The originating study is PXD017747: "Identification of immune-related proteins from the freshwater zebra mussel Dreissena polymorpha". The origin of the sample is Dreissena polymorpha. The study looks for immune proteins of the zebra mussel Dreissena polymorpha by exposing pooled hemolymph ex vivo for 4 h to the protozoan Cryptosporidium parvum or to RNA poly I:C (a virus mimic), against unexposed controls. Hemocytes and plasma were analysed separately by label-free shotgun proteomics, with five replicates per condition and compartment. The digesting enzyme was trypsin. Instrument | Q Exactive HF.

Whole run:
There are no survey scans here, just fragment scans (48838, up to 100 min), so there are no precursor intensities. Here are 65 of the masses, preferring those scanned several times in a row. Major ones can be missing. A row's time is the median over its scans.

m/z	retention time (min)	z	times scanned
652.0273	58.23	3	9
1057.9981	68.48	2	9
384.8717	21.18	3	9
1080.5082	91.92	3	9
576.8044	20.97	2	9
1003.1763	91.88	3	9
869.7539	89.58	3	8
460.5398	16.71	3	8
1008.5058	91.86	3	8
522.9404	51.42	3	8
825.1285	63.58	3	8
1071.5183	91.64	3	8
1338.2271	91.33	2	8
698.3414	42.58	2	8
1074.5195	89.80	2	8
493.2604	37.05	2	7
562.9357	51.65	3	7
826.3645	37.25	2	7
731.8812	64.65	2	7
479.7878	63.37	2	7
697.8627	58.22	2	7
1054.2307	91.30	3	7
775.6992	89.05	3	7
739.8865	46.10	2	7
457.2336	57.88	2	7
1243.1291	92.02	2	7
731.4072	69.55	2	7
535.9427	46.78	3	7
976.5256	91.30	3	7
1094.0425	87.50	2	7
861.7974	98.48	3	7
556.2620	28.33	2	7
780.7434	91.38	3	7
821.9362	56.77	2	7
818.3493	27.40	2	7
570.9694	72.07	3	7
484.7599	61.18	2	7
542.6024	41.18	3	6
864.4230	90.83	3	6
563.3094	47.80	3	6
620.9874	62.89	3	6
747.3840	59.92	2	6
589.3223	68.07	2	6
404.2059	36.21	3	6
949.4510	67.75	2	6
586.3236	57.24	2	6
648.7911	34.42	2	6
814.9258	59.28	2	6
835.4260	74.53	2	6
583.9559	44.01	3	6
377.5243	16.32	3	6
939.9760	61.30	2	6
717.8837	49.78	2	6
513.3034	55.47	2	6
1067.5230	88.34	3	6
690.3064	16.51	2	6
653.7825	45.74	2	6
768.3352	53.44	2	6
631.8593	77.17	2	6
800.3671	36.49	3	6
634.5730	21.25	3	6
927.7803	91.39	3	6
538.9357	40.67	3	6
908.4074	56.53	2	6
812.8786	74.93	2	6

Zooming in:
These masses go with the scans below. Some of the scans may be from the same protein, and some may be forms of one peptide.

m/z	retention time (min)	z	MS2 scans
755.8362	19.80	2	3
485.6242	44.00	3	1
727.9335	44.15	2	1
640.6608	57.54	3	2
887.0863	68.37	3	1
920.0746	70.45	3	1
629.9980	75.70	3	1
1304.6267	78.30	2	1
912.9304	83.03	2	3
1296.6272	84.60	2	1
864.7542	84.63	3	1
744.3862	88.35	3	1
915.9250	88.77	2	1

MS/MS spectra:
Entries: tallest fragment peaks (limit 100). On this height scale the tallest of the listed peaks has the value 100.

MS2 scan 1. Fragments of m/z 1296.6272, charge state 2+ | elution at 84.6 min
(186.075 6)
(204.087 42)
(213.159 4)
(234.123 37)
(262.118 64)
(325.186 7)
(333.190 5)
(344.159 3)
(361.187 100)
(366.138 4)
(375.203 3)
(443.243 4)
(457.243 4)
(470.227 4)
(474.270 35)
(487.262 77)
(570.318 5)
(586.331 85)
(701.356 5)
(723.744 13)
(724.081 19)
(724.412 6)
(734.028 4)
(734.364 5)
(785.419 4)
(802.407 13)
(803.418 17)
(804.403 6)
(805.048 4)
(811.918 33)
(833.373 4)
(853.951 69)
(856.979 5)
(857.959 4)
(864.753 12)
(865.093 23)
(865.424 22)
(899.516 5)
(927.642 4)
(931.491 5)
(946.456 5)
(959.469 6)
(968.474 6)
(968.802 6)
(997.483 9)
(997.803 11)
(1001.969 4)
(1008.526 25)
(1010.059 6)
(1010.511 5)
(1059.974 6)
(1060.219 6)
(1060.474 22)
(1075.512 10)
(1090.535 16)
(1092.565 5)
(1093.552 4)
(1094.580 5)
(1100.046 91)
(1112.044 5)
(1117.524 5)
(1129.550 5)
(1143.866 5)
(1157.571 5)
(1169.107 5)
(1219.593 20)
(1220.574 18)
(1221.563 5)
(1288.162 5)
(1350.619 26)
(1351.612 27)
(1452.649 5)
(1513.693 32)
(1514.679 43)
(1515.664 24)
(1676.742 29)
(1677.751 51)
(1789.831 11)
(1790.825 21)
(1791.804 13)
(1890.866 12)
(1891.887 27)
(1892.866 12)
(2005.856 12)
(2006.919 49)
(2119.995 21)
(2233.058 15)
Ions assigned: {"y4": 487.262, "y5": 586.331, "y6": 701.356, "y7": 802.407, "y9": 1090.535, "y10": 1219.593, "y11": 1350.619, "y12": 1513.693, "y13": 1676.742, "y14": 1789.831, "y15": 1890.866, "b2": 262.118, "b3": 361.187, "b4": 474.270, "b7": 803.418, "b14": 1790.825, "b15": 1891.887, "b15++": 946.456, "b16": 2006.919, "y4-NH3": 470.227, "y19-NH3++": 1157.571, "b3-NH3": 344.159, "b4-NH3": 457.243, "b5-NH3": 570.318, "b7-H2O": 785.419, "a2": 234.123, "a3": 333.190, "VL internal": 213.159, "y11 isotope": 1351.612, "y13 isotope": 1677.751}
Proposed peptide: NFVLLDTLYYMEC(+57.02)KTDVPNTR
Confidence in the match: 99%

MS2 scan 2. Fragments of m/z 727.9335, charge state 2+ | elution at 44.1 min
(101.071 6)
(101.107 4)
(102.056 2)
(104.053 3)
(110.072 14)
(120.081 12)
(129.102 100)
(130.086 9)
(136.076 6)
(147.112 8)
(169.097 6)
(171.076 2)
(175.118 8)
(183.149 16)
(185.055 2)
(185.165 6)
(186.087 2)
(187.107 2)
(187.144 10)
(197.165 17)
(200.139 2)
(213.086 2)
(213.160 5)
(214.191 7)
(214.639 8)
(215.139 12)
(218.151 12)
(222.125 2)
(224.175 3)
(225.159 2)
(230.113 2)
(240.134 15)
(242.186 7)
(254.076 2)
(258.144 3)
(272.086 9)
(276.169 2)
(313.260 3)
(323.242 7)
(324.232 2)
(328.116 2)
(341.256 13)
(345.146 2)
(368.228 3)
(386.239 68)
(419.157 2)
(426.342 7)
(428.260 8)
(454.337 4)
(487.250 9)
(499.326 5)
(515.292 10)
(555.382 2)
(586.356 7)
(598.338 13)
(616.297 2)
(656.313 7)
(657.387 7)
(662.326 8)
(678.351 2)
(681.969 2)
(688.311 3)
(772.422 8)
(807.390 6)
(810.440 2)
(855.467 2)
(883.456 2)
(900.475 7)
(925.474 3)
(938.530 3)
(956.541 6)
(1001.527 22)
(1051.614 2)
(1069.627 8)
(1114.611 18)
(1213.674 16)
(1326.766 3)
Ions assigned: {"y1": 147.112, "y2": 218.151, "y4": 386.239, "y5": 499.326, "y6": 586.356, "y7": 657.387, "y8": 772.422, "y9": 900.475, "y10": 1001.527, "y11": 1114.611, "y12": 1213.674, "y13": 1326.766, "b2": 242.186, "b3": 341.256, "b4": 454.337, "b5": 555.382, "b9": 956.541, "b10": 1069.627, "y1-H2O": 129.102, "y1-NH3": 130.086, "y2-H2O": 200.139, "y4-H2O": 368.228, "y9-NH3": 883.456, "y12-H2O++": 598.338, "b2-H2O": 224.175, "b2-NH3": 225.159, "b3-H2O": 323.242, "b3-NH3": 324.232, "b9-H2O": 938.530, "b10-H2O": 1051.614, "a1": 101.107, "a2": 214.191, "a3": 313.260, "a4": 426.342, "PA internal": 169.097, "IV-CO internal": 185.165, "LT-CO internal": 187.144, "IV internal": 213.160, "LT internal": 215.139, "TQ internal": 230.113, "PAA internal": 240.134, "imm. Q": 101.071}
Proposed peptide: KIVLTQDASLPAAK
Confidence in the match: 99%
Probable co-eluting peptide: DSSFKLEPDDEEKM(+15.99)SPVGR, 3+, precursor 728.00. Ions: y1 175.118, y4 428.260, y5 515.292, y6 662.326, b7 807.390

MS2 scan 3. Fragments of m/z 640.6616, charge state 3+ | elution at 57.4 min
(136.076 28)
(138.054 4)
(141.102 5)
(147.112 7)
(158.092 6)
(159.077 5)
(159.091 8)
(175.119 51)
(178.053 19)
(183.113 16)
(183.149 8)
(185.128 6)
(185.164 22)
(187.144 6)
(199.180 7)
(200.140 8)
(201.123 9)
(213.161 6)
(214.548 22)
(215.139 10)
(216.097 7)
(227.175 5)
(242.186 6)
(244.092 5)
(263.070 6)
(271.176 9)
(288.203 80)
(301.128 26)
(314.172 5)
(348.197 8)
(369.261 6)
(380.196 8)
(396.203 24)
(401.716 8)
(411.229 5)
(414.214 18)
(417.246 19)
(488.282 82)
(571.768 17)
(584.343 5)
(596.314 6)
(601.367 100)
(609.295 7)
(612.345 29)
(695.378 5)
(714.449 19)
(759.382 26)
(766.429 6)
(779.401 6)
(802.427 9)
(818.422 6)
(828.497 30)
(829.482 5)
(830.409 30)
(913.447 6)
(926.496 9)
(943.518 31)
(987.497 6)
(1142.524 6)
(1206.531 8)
Ions assigned: {"y1": 175.119, "y2": 288.203, "y3": 417.246, "y4": 488.282, "y5": 601.367, "y6": 714.449, "y7": 828.497, "y8": 943.518, "b2": 213.161, "b3": 369.261, "b5": 612.345, "b6": 759.382, "b6++": 380.196, "b10": 1206.531, "y1-NH3": 158.092, "y2-NH3": 271.176, "y5-NH3": 584.343, "y8-NH3": 926.496, "b10-CH4SO": 1142.524, "a2": 185.164, "LA internal": 185.128, "LL-CO internal": 199.180, "NE-CO internal": 216.097, "LL internal": 227.175, "NE internal": 244.092, "M(+15.99)D internal": 263.070, "LAE internal": 314.172}
Proposed peptide: VLRNEM(+15.99)AM(+15.99)DNLLAEIR
Confidence in the match: 99%

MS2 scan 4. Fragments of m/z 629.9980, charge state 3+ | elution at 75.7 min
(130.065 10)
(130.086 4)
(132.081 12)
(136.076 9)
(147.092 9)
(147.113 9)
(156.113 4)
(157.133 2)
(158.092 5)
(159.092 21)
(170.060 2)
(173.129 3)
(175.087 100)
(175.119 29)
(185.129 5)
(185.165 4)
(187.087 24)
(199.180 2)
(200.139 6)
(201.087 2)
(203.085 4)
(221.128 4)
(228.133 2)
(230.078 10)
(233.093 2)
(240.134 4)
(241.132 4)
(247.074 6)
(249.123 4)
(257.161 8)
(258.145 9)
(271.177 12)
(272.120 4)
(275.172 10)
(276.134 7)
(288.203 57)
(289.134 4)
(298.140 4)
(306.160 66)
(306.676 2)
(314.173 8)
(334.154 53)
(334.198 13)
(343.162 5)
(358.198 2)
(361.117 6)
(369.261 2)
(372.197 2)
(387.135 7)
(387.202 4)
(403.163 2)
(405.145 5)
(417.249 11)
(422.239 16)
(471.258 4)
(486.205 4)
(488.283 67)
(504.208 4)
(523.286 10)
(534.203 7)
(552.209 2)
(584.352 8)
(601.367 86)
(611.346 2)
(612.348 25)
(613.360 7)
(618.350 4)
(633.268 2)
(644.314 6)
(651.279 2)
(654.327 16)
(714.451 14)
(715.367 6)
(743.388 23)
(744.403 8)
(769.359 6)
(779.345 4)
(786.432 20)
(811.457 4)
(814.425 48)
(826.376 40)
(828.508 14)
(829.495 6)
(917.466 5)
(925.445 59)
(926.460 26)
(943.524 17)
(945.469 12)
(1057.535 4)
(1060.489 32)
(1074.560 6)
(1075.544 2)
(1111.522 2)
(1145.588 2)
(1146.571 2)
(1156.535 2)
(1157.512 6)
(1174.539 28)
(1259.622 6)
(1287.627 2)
Relative to scan 3, this peptide measures about 31.99 Da lighter. Shared peaks include scan 3's b5, y1, y2, y3, y4, y5, y6 and y8. Shifted by that mass: that scan's b10 to 1174.539.
Ions assigned: {"y1": 175.119, "y2": 288.203, "y3": 417.249, "y4": 488.283, "y5": 601.367, "y6": 714.451, "y8": 943.524, "y9": 1074.560, "y10": 1145.588, "b3": 369.261, "b5": 612.348, "b5++": 306.676, "b6": 743.388, "b6++": 372.197, "b7": 814.425, "b8": 945.469, "b9": 1060.489, "b10": 1174.539, "b11": 1287.627, "b11++": 644.314, "y1-NH3": 158.092, "y2-NH3": 271.177, "y4-NH3": 471.258, "y7-NH3": 811.457, "y9-NH3": 1057.535, "y11-NH3": 1259.622, "b10-H2O": 1156.535, "b10-NH3": 1157.512, "a2": 185.165, "a5": 584.352, "a7": 786.432, "a8": 917.466, "LA-CO internal": 157.133, "LA internal": 185.129, "NL-CO internal": 200.139, "AE internal": 201.087, "MA internal": 203.085, "NL internal": 228.133, "DN internal": 230.078, "MD internal": 247.074, "LAE internal": 314.173, "DNL internal": 343.162, "MDN internal": 361.117}
Proposed peptide: VLRNEMAMDNLLAEIR
Confidence in the match: 99%

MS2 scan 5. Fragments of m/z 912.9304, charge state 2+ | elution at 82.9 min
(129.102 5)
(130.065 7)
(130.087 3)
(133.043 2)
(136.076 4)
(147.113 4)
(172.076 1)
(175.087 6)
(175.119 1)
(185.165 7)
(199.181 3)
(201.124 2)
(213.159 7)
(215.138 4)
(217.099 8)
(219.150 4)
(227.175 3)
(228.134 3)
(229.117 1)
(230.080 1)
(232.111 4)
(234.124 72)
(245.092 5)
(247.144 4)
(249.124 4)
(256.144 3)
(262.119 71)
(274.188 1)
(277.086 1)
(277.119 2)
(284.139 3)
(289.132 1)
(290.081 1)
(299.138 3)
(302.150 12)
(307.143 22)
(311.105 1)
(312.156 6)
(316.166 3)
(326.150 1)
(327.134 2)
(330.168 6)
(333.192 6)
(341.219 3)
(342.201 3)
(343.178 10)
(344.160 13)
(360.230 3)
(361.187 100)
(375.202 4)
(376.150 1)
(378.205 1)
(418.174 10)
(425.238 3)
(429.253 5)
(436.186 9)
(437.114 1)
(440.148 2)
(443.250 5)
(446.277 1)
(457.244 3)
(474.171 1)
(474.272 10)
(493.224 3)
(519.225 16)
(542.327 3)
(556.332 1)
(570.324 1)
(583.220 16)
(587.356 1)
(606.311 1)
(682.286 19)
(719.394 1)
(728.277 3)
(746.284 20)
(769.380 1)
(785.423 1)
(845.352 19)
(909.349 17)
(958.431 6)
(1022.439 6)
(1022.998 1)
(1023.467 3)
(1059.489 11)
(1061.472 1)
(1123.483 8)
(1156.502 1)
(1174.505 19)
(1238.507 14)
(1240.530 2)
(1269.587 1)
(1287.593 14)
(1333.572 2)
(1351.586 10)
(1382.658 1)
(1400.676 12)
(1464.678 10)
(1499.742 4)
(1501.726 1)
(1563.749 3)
Against scan 1, this peptide measures about 767.39 Da lighter. Recurring here: scan 1's b2, b3 and b4. Shifted by that mass: that scan's y11 to 583.220 (y4 here), y12 to 746.284 (y5 here), y13 to 909.349 (y6 here), y14 to 1022.439 (y7 here), y15 to 1123.483 (y8 here).
Ions assigned: {"y1": 147.113, "y2": 307.143, "y3": 436.186, "y4": 583.220, "y5": 746.284, "y6": 909.349, "y7": 1022.439, "y8": 1123.483, "y9": 1238.507, "y10": 1351.586, "y11": 1464.678, "y12": 1563.749, "b2": 262.119, "b3": 361.187, "b4": 474.272, "b5": 587.356, "y1-H2O": 129.102, "y1-NH3": 130.087, "y2-H2O": 289.132, "y3-H2O": 418.174, "y4-CH4SO": 519.225, "y5-CH4SO": 682.286, "y5-H2O": 728.277, "y6-CH4SO": 845.352, "y7-CH4SO": 958.431, "y8-CH4SO": 1059.489, "y9-CH4SO": 1174.505, "y10-CH4SO": 1287.593, "y10-H2O": 1333.572, "y11-CH4SO": 1400.676, "y12-CH4SO": 1499.742, "b2-NH3": 245.092, "b3-H2O": 343.178, "b3-NH3": 344.160, "b4-NH3": 457.244, "b5-NH3": 570.324, "b7-H2O": 785.423, "a2": 234.124, "a3": 333.192, "a4": 446.277, "VL-CO internal": 185.165, "LL-CO internal": 199.181, "LD-CO internal": 201.124, "VL internal": 213.159, "TL internal": 215.138, "FV-CO internal": 219.150, "LL internal": 227.175, "LD internal": 229.117, "FV internal": 247.144, "M(+15.99)E internal": 277.086, "EC(+57.02) internal": 290.081, "YY-CO internal": 299.138, "YM(+15.99) internal": 311.105, "LDT-H2O internal": 312.156, "YY internal": 327.134, "LDT internal": 330.168, "LLD internal": 342.201, "FVL internal": 360.230, "TLY internal": 378.205, "M(+15.99)EC(+57.02) internal": 437.114, "YM(+15.99)E internal": 440.148, "LLDT internal": 443.250, "YYM(+15.99) internal": 474.171, "imm. C(cam)": 133.043, "imm. Y": 136.076}
Proposed peptide: NFVLLDTLYYM(+15.99)EC(+57.02)K
Confidence in the match: 99%

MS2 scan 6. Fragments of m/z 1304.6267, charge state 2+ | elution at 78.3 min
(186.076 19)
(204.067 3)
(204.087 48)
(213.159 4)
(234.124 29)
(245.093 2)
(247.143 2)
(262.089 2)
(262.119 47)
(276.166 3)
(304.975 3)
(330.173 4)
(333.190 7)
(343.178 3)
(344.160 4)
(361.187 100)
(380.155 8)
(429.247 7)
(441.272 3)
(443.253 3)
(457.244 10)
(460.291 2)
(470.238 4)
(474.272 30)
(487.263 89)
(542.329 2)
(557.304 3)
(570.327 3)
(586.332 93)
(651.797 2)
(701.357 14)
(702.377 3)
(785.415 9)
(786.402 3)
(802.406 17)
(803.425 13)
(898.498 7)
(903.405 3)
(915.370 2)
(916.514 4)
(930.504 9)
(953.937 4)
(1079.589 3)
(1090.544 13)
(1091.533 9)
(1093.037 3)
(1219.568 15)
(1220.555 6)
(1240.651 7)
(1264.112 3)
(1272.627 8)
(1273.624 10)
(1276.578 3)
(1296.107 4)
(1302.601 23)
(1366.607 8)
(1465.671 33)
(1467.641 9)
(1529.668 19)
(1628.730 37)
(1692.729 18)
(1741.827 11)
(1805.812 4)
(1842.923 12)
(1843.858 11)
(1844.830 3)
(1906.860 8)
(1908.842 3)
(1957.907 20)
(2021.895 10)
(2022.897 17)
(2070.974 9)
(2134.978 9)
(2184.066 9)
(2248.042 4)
Compared with scan 1, the neutral mass is about 16.00 Da heavier. The peaks in common include scan 1's b4, b7, y4, y5, y6, y7, y9 and y10. Moved by the same mass: scan 1's b16 to 2022.897, y11 to 1366.607, y12 to 1529.668, y13 to 1692.729, y14 to 1805.812.
Ions assigned: {"y2": 276.166, "y4": 487.263, "y5": 586.332, "y6": 701.357, "y7": 802.406, "y8": 930.504, "y9": 1090.544, "y10": 1219.568, "y11": 1366.607, "y12": 1529.668, "y13": 1692.729, "y14": 1805.812, "y14++": 903.405, "y15": 1906.860, "y15++": 953.937, "y16": 2021.895, "y17": 2134.978, "y18": 2248.042, "b2": 262.119, "b3": 361.187, "b4": 474.272, "b6": 702.377, "b7": 803.425, "b8": 916.514, "b9": 1079.589, "b16": 2022.897, "y4-NH3": 470.238, "y11-CH4SO": 1302.601, "y12-CH4SO": 1465.671, "y13-CH4SO": 1628.730, "y14-CH4SO": 1741.827, "y16-CH4SO": 1957.907, "y17-CH4SO": 2070.974, "y18-CH4SO": 2184.066, "b2-NH3": 245.093, "b3-H2O": 343.178, "b3-NH3": 344.160, "b4-NH3": 457.244, "b5-NH3": 570.327, "b7-H2O": 785.415, "b7-NH3": 786.402, "b8-H2O": 898.498, "a2": 234.124, "a3": 333.190, "prec-CH4SO++": 1272.627, "prec-NH3++": 1296.107, "VL internal": 213.159, "FV internal": 247.143, "VLLD internal": 441.272, "LLDT internal": 443.253}
Proposed peptide: NFVLLDTLYYM(+15.99)EC(+57.02)KTDVPNTR
Confidence in the match: 99%

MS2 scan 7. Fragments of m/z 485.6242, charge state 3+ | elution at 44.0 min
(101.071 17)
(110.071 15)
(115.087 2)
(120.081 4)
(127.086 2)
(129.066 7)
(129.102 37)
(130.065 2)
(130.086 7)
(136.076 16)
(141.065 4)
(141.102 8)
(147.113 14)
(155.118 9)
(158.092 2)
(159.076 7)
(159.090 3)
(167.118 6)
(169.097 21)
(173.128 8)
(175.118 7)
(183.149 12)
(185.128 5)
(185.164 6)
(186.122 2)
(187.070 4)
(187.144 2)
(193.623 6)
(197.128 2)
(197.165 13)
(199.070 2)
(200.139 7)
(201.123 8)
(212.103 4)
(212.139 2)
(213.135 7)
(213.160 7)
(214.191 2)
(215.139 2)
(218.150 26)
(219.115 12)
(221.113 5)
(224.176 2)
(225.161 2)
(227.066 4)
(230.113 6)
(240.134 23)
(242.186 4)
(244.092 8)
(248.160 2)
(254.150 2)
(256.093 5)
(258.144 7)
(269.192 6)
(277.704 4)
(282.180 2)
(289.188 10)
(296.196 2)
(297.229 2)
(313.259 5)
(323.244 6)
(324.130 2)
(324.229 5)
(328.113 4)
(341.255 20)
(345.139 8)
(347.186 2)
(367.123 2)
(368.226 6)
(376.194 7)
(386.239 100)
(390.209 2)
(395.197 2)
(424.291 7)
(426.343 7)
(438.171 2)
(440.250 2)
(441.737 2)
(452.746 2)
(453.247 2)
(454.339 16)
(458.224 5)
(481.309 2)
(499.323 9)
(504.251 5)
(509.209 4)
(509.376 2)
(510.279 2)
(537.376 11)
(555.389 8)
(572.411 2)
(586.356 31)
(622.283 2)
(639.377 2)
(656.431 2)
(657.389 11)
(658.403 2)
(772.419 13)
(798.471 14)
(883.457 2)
The same neutral mass as scan 2, at another charge and at about the same time. Shared peaks include that scan's b5, y1, y2, y4, y5, y6, y7 and y8.
Ions assigned: {"y1": 147.113, "y2": 218.150, "y3": 289.188, "y4": 386.239, "y4++": 193.623, "y5": 499.323, "y6": 586.356, "y7": 657.389, "y8": 772.419, "b2": 242.186, "b3": 341.255, "b4": 454.339, "b5": 555.389, "b7": 798.471, "y1-H2O": 129.102, "y1-NH3": 130.086, "y2-H2O": 200.139, "y2-NH3": 201.123, "y4-H2O": 368.226, "y7-H2O": 639.377, "y9-NH3": 883.457, "y9-H2O++": 441.737, "b2-H2O": 224.176, "b2-NH3": 225.161, "b3-H2O": 323.244, "b3-NH3": 324.229, "b5-H2O": 537.376, "b5-H2O++": 269.192, "a2": 214.191, "a3": 313.259, "a4": 426.343, "AS-H2O internal": 141.065, "PA-CO internal": 141.102, "AS internal": 159.076, "PA internal": 169.097, "IV-CO internal": 185.164, "DA internal": 187.070, "LT-CO internal": 187.144, "LT-H2O internal": 197.128, "TQ-H2O internal": 212.103, "IV internal": 213.160, "LT internal": 215.139, "TQ internal": 230.113, "PAA internal": 240.134, "QD internal": 244.092, "LPA internal": 282.180, "TQD internal": 345.139, "LTQD internal": 458.224, "imm. Q": 101.071}
Proposed peptide: KIVLTQDASLPAAK
Confidence in the match: 99%

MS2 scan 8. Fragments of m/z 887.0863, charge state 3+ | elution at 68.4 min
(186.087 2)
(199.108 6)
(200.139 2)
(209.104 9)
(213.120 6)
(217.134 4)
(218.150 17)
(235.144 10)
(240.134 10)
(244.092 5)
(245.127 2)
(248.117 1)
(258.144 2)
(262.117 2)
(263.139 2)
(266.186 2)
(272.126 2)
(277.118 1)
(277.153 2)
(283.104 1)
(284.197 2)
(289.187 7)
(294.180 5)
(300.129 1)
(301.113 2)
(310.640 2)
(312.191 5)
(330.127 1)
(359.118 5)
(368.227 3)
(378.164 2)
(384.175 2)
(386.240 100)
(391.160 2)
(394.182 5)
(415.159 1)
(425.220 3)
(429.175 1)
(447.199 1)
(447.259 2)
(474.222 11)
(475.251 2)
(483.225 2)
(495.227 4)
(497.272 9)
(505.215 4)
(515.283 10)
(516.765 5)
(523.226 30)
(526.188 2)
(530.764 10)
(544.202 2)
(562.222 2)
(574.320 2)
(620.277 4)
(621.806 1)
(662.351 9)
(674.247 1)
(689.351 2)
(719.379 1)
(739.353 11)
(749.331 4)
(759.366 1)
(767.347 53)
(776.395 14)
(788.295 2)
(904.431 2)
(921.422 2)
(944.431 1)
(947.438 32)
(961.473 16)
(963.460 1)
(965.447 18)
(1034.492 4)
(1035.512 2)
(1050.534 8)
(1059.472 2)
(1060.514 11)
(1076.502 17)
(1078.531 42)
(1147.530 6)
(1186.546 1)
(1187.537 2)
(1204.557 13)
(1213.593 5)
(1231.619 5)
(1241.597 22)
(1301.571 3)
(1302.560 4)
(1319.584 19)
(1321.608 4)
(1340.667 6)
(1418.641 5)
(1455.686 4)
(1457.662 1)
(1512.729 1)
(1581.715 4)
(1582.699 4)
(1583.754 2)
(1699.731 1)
Ions assigned: {"y2": 218.150, "y3": 289.187, "y4": 386.240, "y5": 515.283, "y5++": 258.144, "y6": 662.351, "y7": 776.395, "y9": 961.473, "y10": 1076.502, "y11": 1147.530, "y12": 1204.557, "y13": 1319.584, "y14": 1418.641, "y15": 1581.715, "b2": 209.104, "b4": 394.182, "b5": 523.226, "b5++": 262.117, "b6": 620.277, "b6++": 310.640, "b7": 767.347, "b7++": 384.175, "b9": 965.447, "b9++": 483.225, "b10": 1078.531, "b11": 1241.597, "b12": 1340.667, "b13": 1455.686, "b14": 1512.729, "b15": 1583.754, "y2-H2O": 200.139, "y4-H2O": 368.227, "y5-H2O": 497.272, "y7-NH3": 759.366, "y10-NH3": 1059.472, "y12-H2O": 1186.546, "y12-NH3": 1187.537, "y13-H2O": 1301.571, "y13-NH3": 1302.560, "b3-H2O": 248.117, "b5-H2O": 505.215, "b7-H2O": 749.331, "b9-H2O": 947.438, "b9-H2O++": 474.222, "b10-H2O": 1060.514, "b10-H2O++": 530.764, "a7": 739.353, "a10": 1050.534, "a11": 1213.593, "GQ internal": 186.087, "PT internal": 199.108, "PF-CO internal": 217.134, "YV-CO internal": 235.144, "PAA internal": 240.134, "DGA internal": 244.092, "PF internal": 245.127, "YV internal": 263.139, "VDG internal": 272.126, "FE internal": 277.118, "IY internal": 277.153, "PTI-H2O internal": 294.180, "GQN internal": 300.129, "DGQ internal": 301.113, "PTI internal": 312.191, "DGAD internal": 359.118, "YVD internal": 378.164, "NFE internal": 391.160, "DGQN internal": 415.159, "GQNF internal": 447.199, "PTIY internal": 475.251, "PTIYV internal": 574.320, "PTIYVD internal": 689.351, "PFPTIY internal": 719.379}
Proposed peptide: HAGQEPFPTIYVDGADGQNFEPAAK
Confidence in the match: 99%

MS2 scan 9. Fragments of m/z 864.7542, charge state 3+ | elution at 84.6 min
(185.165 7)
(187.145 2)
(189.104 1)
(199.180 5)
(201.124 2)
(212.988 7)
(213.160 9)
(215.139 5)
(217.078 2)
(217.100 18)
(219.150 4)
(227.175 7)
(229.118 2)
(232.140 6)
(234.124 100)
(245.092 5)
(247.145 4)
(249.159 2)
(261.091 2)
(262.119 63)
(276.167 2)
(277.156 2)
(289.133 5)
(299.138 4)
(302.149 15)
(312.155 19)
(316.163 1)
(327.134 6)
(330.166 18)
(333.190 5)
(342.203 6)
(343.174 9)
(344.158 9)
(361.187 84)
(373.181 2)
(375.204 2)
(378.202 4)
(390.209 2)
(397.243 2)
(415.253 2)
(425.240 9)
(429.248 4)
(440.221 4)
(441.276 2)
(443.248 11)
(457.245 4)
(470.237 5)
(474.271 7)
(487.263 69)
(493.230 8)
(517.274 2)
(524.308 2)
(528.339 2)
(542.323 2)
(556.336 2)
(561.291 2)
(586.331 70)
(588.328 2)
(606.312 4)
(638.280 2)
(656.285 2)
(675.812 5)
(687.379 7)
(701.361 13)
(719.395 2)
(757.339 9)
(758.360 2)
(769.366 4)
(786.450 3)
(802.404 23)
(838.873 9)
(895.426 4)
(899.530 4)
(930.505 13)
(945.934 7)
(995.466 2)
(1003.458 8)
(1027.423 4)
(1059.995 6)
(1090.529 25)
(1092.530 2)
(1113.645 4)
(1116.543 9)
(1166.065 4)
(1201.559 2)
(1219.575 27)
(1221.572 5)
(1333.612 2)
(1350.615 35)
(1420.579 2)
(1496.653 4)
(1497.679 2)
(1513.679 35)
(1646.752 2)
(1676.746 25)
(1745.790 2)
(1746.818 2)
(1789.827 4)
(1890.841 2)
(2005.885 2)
Same neutral mass as scan 1, in a different charge state and at about the same time. Recurring here: scan 1's y6, y7, y9, y10, y11, y12, y13 and y14.
Ions assigned: {"y2": 276.167, "y3": 390.209, "y4": 487.263, "y5": 586.331, "y6": 701.361, "y7": 802.404, "y8": 930.505, "y9": 1090.529, "y10": 1219.575, "y11": 1350.615, "y11++": 675.812, "y12": 1513.679, "y12++": 757.339, "y13": 1676.746, "y13++": 838.873, "y14": 1789.827, "y14++": 895.426, "y15++": 945.934, "y16": 2005.885, "y16++": 1003.458, "y17++": 1059.995, "y18++": 1116.543, "y19++": 1166.065, "b2": 262.119, "b3": 361.187, "b4": 474.271, "y3-NH3": 373.181, "y4-NH3": 470.237, "y10-H2O": 1201.559, "y12-NH3": 1496.653, "b2-NH3": 245.092, "b3-H2O": 343.174, "b3-NH3": 344.158, "b4-NH3": 457.245, "b16-NH3++": 995.466, "a2": 234.124, "a3": 333.190, "VL-CO internal": 185.165, "TL-CO internal": 187.145, "LL-CO internal": 199.180, "LD-CO internal": 201.124, "VL internal": 213.160, "TL internal": 215.139, "FV-CO internal": 219.150, "LL internal": 227.175, "LD internal": 229.118, "FV internal": 247.145, "LY-CO internal": 249.159, "ME internal": 261.091, "LY internal": 277.156, "C(+57.02)K internal": 289.133, "YY-CO internal": 299.138, "DVP internal": 312.155, "YY internal": 327.134, "LDT internal": 330.166, "LLD internal": 342.203, "TLY internal": 378.202, "LYY internal": 440.221, "LLDT internal": 443.248, "DTLY internal": 493.230}
Proposed peptide: NFVLLDTLYYMEC(+57.02)KTDVPNTR
Confidence in the match: 99%

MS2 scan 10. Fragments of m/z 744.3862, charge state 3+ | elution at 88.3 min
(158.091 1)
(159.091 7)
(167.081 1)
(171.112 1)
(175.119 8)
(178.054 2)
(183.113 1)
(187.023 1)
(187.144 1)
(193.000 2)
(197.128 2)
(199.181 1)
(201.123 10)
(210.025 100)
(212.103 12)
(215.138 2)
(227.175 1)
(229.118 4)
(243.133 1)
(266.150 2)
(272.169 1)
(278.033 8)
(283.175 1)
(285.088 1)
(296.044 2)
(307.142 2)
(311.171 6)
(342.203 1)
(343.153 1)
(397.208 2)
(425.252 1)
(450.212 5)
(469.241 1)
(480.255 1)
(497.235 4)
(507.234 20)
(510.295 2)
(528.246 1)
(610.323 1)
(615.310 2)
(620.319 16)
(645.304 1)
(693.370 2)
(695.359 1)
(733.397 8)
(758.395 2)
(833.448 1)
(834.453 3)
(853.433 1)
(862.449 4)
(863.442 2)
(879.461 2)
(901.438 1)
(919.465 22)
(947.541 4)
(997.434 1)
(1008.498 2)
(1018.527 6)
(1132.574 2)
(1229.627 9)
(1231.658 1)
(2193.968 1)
Ions assigned: {"y1": 175.119, "y4": 450.212, "y5": 507.234, "y6": 620.319, "y7": 733.397, "y8": 862.449, "y9": 919.465, "y10": 1018.527, "y11": 1132.574, "y12": 1229.627, "y12++": 615.310, "b2": 215.138, "b6": 645.304, "b7": 758.395, "y1-NH3": 158.091, "y9-H2O": 901.438, "b2-H2O": 197.128, "a2": 187.144, "PNV internal": 311.171, "DLL internal": 342.203, "PNVGE internal": 497.235}
Proposed peptide: LTESVDLLMPNVGEIIGGSMR
Confidence in the match: 99%

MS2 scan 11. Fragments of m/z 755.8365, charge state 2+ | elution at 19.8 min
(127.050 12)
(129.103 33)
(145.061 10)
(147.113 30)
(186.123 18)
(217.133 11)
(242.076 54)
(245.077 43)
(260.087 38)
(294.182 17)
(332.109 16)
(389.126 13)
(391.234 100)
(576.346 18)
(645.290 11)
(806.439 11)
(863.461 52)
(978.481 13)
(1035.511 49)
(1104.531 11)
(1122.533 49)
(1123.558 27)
Ions assigned: {"y1": 147.113, "y2": 294.182, "y3": 391.234, "y5": 576.346, "y7": 806.439, "y8": 863.461, "y9": 978.481, "y10": 1035.511, "y11": 1122.533, "b2": 145.061, "b3": 260.087, "b4": 389.126, "y1-H2O": 129.103, "y11-H2O": 1104.531, "b2-H2O": 127.050, "b3-H2O": 242.076, "GK internal": 186.123, "DE internal": 245.077, "SDE internal": 332.109}
Proposed peptide: GSDESGDGTEGKPFK
Confidence in the match: 99%

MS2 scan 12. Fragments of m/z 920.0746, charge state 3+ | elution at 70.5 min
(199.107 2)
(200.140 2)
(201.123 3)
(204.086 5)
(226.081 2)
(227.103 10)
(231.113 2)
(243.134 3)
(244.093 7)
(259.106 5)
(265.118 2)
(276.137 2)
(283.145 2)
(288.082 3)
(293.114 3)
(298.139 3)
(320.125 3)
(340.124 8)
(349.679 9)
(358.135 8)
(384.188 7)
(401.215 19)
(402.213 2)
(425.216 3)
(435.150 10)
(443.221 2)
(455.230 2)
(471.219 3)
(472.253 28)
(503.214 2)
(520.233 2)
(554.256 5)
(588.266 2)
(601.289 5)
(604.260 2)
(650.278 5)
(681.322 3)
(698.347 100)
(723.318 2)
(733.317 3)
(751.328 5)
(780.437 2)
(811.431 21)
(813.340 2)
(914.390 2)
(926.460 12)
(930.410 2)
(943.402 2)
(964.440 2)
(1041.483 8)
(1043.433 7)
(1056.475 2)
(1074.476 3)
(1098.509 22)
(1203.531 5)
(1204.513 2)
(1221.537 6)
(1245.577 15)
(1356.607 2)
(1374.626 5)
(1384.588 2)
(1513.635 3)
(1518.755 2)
Ions assigned: {"y3": 401.215, "y4": 472.253, "y5": 601.289, "y6": 698.347, "y6++": 349.679, "y7": 811.431, "y8": 926.460, "y9": 1041.483, "y10": 1098.509, "y11": 1245.577, "y12": 1374.626, "b2": 244.093, "b3": 358.135, "b4": 471.219, "b8": 930.410, "b10": 1074.476, "b11": 1221.537, "b12": 1384.588, "b13": 1513.635, "y3-NH3": 384.188, "y4-NH3": 455.230, "y6-NH3": 681.322, "y12-H2O": 1356.607, "b2-H2O": 226.081, "b3-H2O": 340.124, "b5-H2O": 554.256, "b10-H2O": 1056.475, "b11-H2O": 1203.531, "b11-NH3": 1204.513, "prec-NH3+++": 914.390, "PE-CO internal": 199.107, "PE internal": 227.103, "YE-CO internal": 265.118, "DDG internal": 288.082, "YE internal": 293.114, "PEA internal": 298.139, "FGD internal": 320.125, "FGDD internal": 435.150}
Proposed peptide: ENNITKDDGSFYEFGDDIPEAPER
Confidence in the match: 99%

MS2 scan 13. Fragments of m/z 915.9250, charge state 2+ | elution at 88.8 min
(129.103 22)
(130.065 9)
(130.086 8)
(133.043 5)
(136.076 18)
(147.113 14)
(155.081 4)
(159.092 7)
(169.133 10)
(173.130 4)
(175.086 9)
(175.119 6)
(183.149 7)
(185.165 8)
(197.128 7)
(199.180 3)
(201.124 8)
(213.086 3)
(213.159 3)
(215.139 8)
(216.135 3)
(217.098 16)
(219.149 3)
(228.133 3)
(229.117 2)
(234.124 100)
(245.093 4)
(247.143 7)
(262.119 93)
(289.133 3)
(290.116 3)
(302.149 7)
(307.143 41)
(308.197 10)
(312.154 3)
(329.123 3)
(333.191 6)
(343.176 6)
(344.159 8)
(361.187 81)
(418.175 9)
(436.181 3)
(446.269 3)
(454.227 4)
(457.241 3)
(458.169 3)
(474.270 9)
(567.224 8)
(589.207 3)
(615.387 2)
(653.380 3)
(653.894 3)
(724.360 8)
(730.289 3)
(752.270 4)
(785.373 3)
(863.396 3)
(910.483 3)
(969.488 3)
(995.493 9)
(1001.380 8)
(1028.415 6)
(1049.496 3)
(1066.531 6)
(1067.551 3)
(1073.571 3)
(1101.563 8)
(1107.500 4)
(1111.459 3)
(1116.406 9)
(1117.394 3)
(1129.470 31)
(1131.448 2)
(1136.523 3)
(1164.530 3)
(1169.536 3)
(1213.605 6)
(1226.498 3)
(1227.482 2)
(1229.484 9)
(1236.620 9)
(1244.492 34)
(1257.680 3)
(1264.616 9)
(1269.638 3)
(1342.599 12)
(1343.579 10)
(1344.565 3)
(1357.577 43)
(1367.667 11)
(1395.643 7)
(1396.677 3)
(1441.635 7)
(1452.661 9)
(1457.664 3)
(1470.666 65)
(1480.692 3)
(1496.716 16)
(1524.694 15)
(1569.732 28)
Against scan 5, the neutral mass is about 5.99 Da heavier. The peaks in common include scan 5's b2, b3, b4, y1, y2 and y3. Shifted by that mass: scan 5's y9 to 1244.492, y10 to 1357.577, y11 to 1470.666, y12 to 1569.732.
Ions assigned: {"y1": 147.113, "y2": 307.143, "y3": 436.181, "y4": 567.224, "y5": 730.289, "y8": 1107.500, "y9": 1244.492, "y10": 1357.577, "y11": 1470.666, "y12": 1569.732, "y12++": 785.373, "b2": 262.119, "b3": 361.187, "b4": 474.270, "b6": 724.360, "b9": 1101.563, "b10": 1264.616, "b11": 1395.643, "b12": 1524.694, "y1-H2O": 129.103, "y1-NH3": 130.086, "y2-H2O": 289.133, "y2-NH3": 290.116, "y3-H2O": 418.175, "y9-H2O": 1226.498, "y9-NH3": 1227.482, "y11-H2O": 1452.661, "b2-NH3": 245.093, "b3-H2O": 343.176, "b3-NH3": 344.159, "b4-NH3": 457.241, "a2": 234.124, "a3": 333.191, "a10": 1236.620, "a11": 1367.667, "a12": 1496.716, "VL-CO internal": 185.165, "TL-H2O internal": 197.128, "VL internal": 213.159, "TL internal": 215.139, "FV-CO internal": 219.149, "FV internal": 247.143, "imm. C(cam)": 133.043, "imm. Y": 136.076}
Proposed peptide: NFVLLDTLYYMEC(+57.02)K with a sodium ion in place of a proton (+21.982 Da); the site is not settled
Confidence in the match: 90%

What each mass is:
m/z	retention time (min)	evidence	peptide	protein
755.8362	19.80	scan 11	GSDESGDGTEGKPFK	Asparagine--tRNA ligase, cytoplasmic (A0A9D4QSH3)
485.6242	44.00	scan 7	KIVLTQDASLPAAK	Asparagine--tRNA ligase, cytoplasmic (A0A9D4QSH3)
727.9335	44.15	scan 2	KIVLTQDASLPAAK	Asparagine--tRNA ligase, cytoplasmic (A0A9D4QSH3)
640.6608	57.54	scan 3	VLRNEM(+15.99)AM(+15.99)DNLLAEIR	C1q domain-containing protein (A0A9D4IAC0)
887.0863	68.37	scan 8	HAGQEPFPTIYVDGADGQNFEPAAK	Asparagine--tRNA ligase, cytoplasmic (A0A9D4QSH3)
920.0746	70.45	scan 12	ENNITKDDGSFYEFGDDIPEAPER	Asparagine--tRNA ligase, cytoplasmic (A0A9D4QSH3)
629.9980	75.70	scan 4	VLRNEMAMDNLLAEIR	C1q domain-containing protein (A0A9D4IAC0)
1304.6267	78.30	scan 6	NFVLLDTLYYM(+15.99)EC(+57.02)KTDVPNTR	Sushi domain-containing protein (A0A9D4R5W0)
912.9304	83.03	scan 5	NFVLLDTLYYM(+15.99)EC(+57.02)K	Sushi domain-containing protein (A0A9D4R5W0)
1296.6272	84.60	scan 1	NFVLLDTLYYMEC(+57.02)KTDVPNTR	Sushi domain-containing protein (A0A9D4R5W0)
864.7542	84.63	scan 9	NFVLLDTLYYMEC(+57.02)KTDVPNTR	Sushi domain-containing protein (A0A9D4R5W0)
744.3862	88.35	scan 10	LTESVDLLMPNVGEIIGGSMR	Asparagine--tRNA ligase, cytoplasmic (A0A9D4QSH3)
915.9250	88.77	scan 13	NFVLLDTLYYMEC(+57.02)K with a sodium ion in place of a proton (+21.982 Da); the site is not settled	Sushi domain-containing protein (A0A9D4R5W0)

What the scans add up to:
- Scans 1, 5, 6, 9 and 13: 2 peptides of Sushi domain-containing protein (DPMN_097607, A0A9D4R5W0). These scans cover residues 132-152 of its 335 residues.
- Scans 2, 7, 8, 10, 11 and 12: 5 peptides of Asparagine--tRNA ligase, cytoplasmic (DPMN_115453, A0A9D4QSH3). These scans cover residues 23-37, 45-69, 109-122, 411-434 and 467-487 of its 557 residues.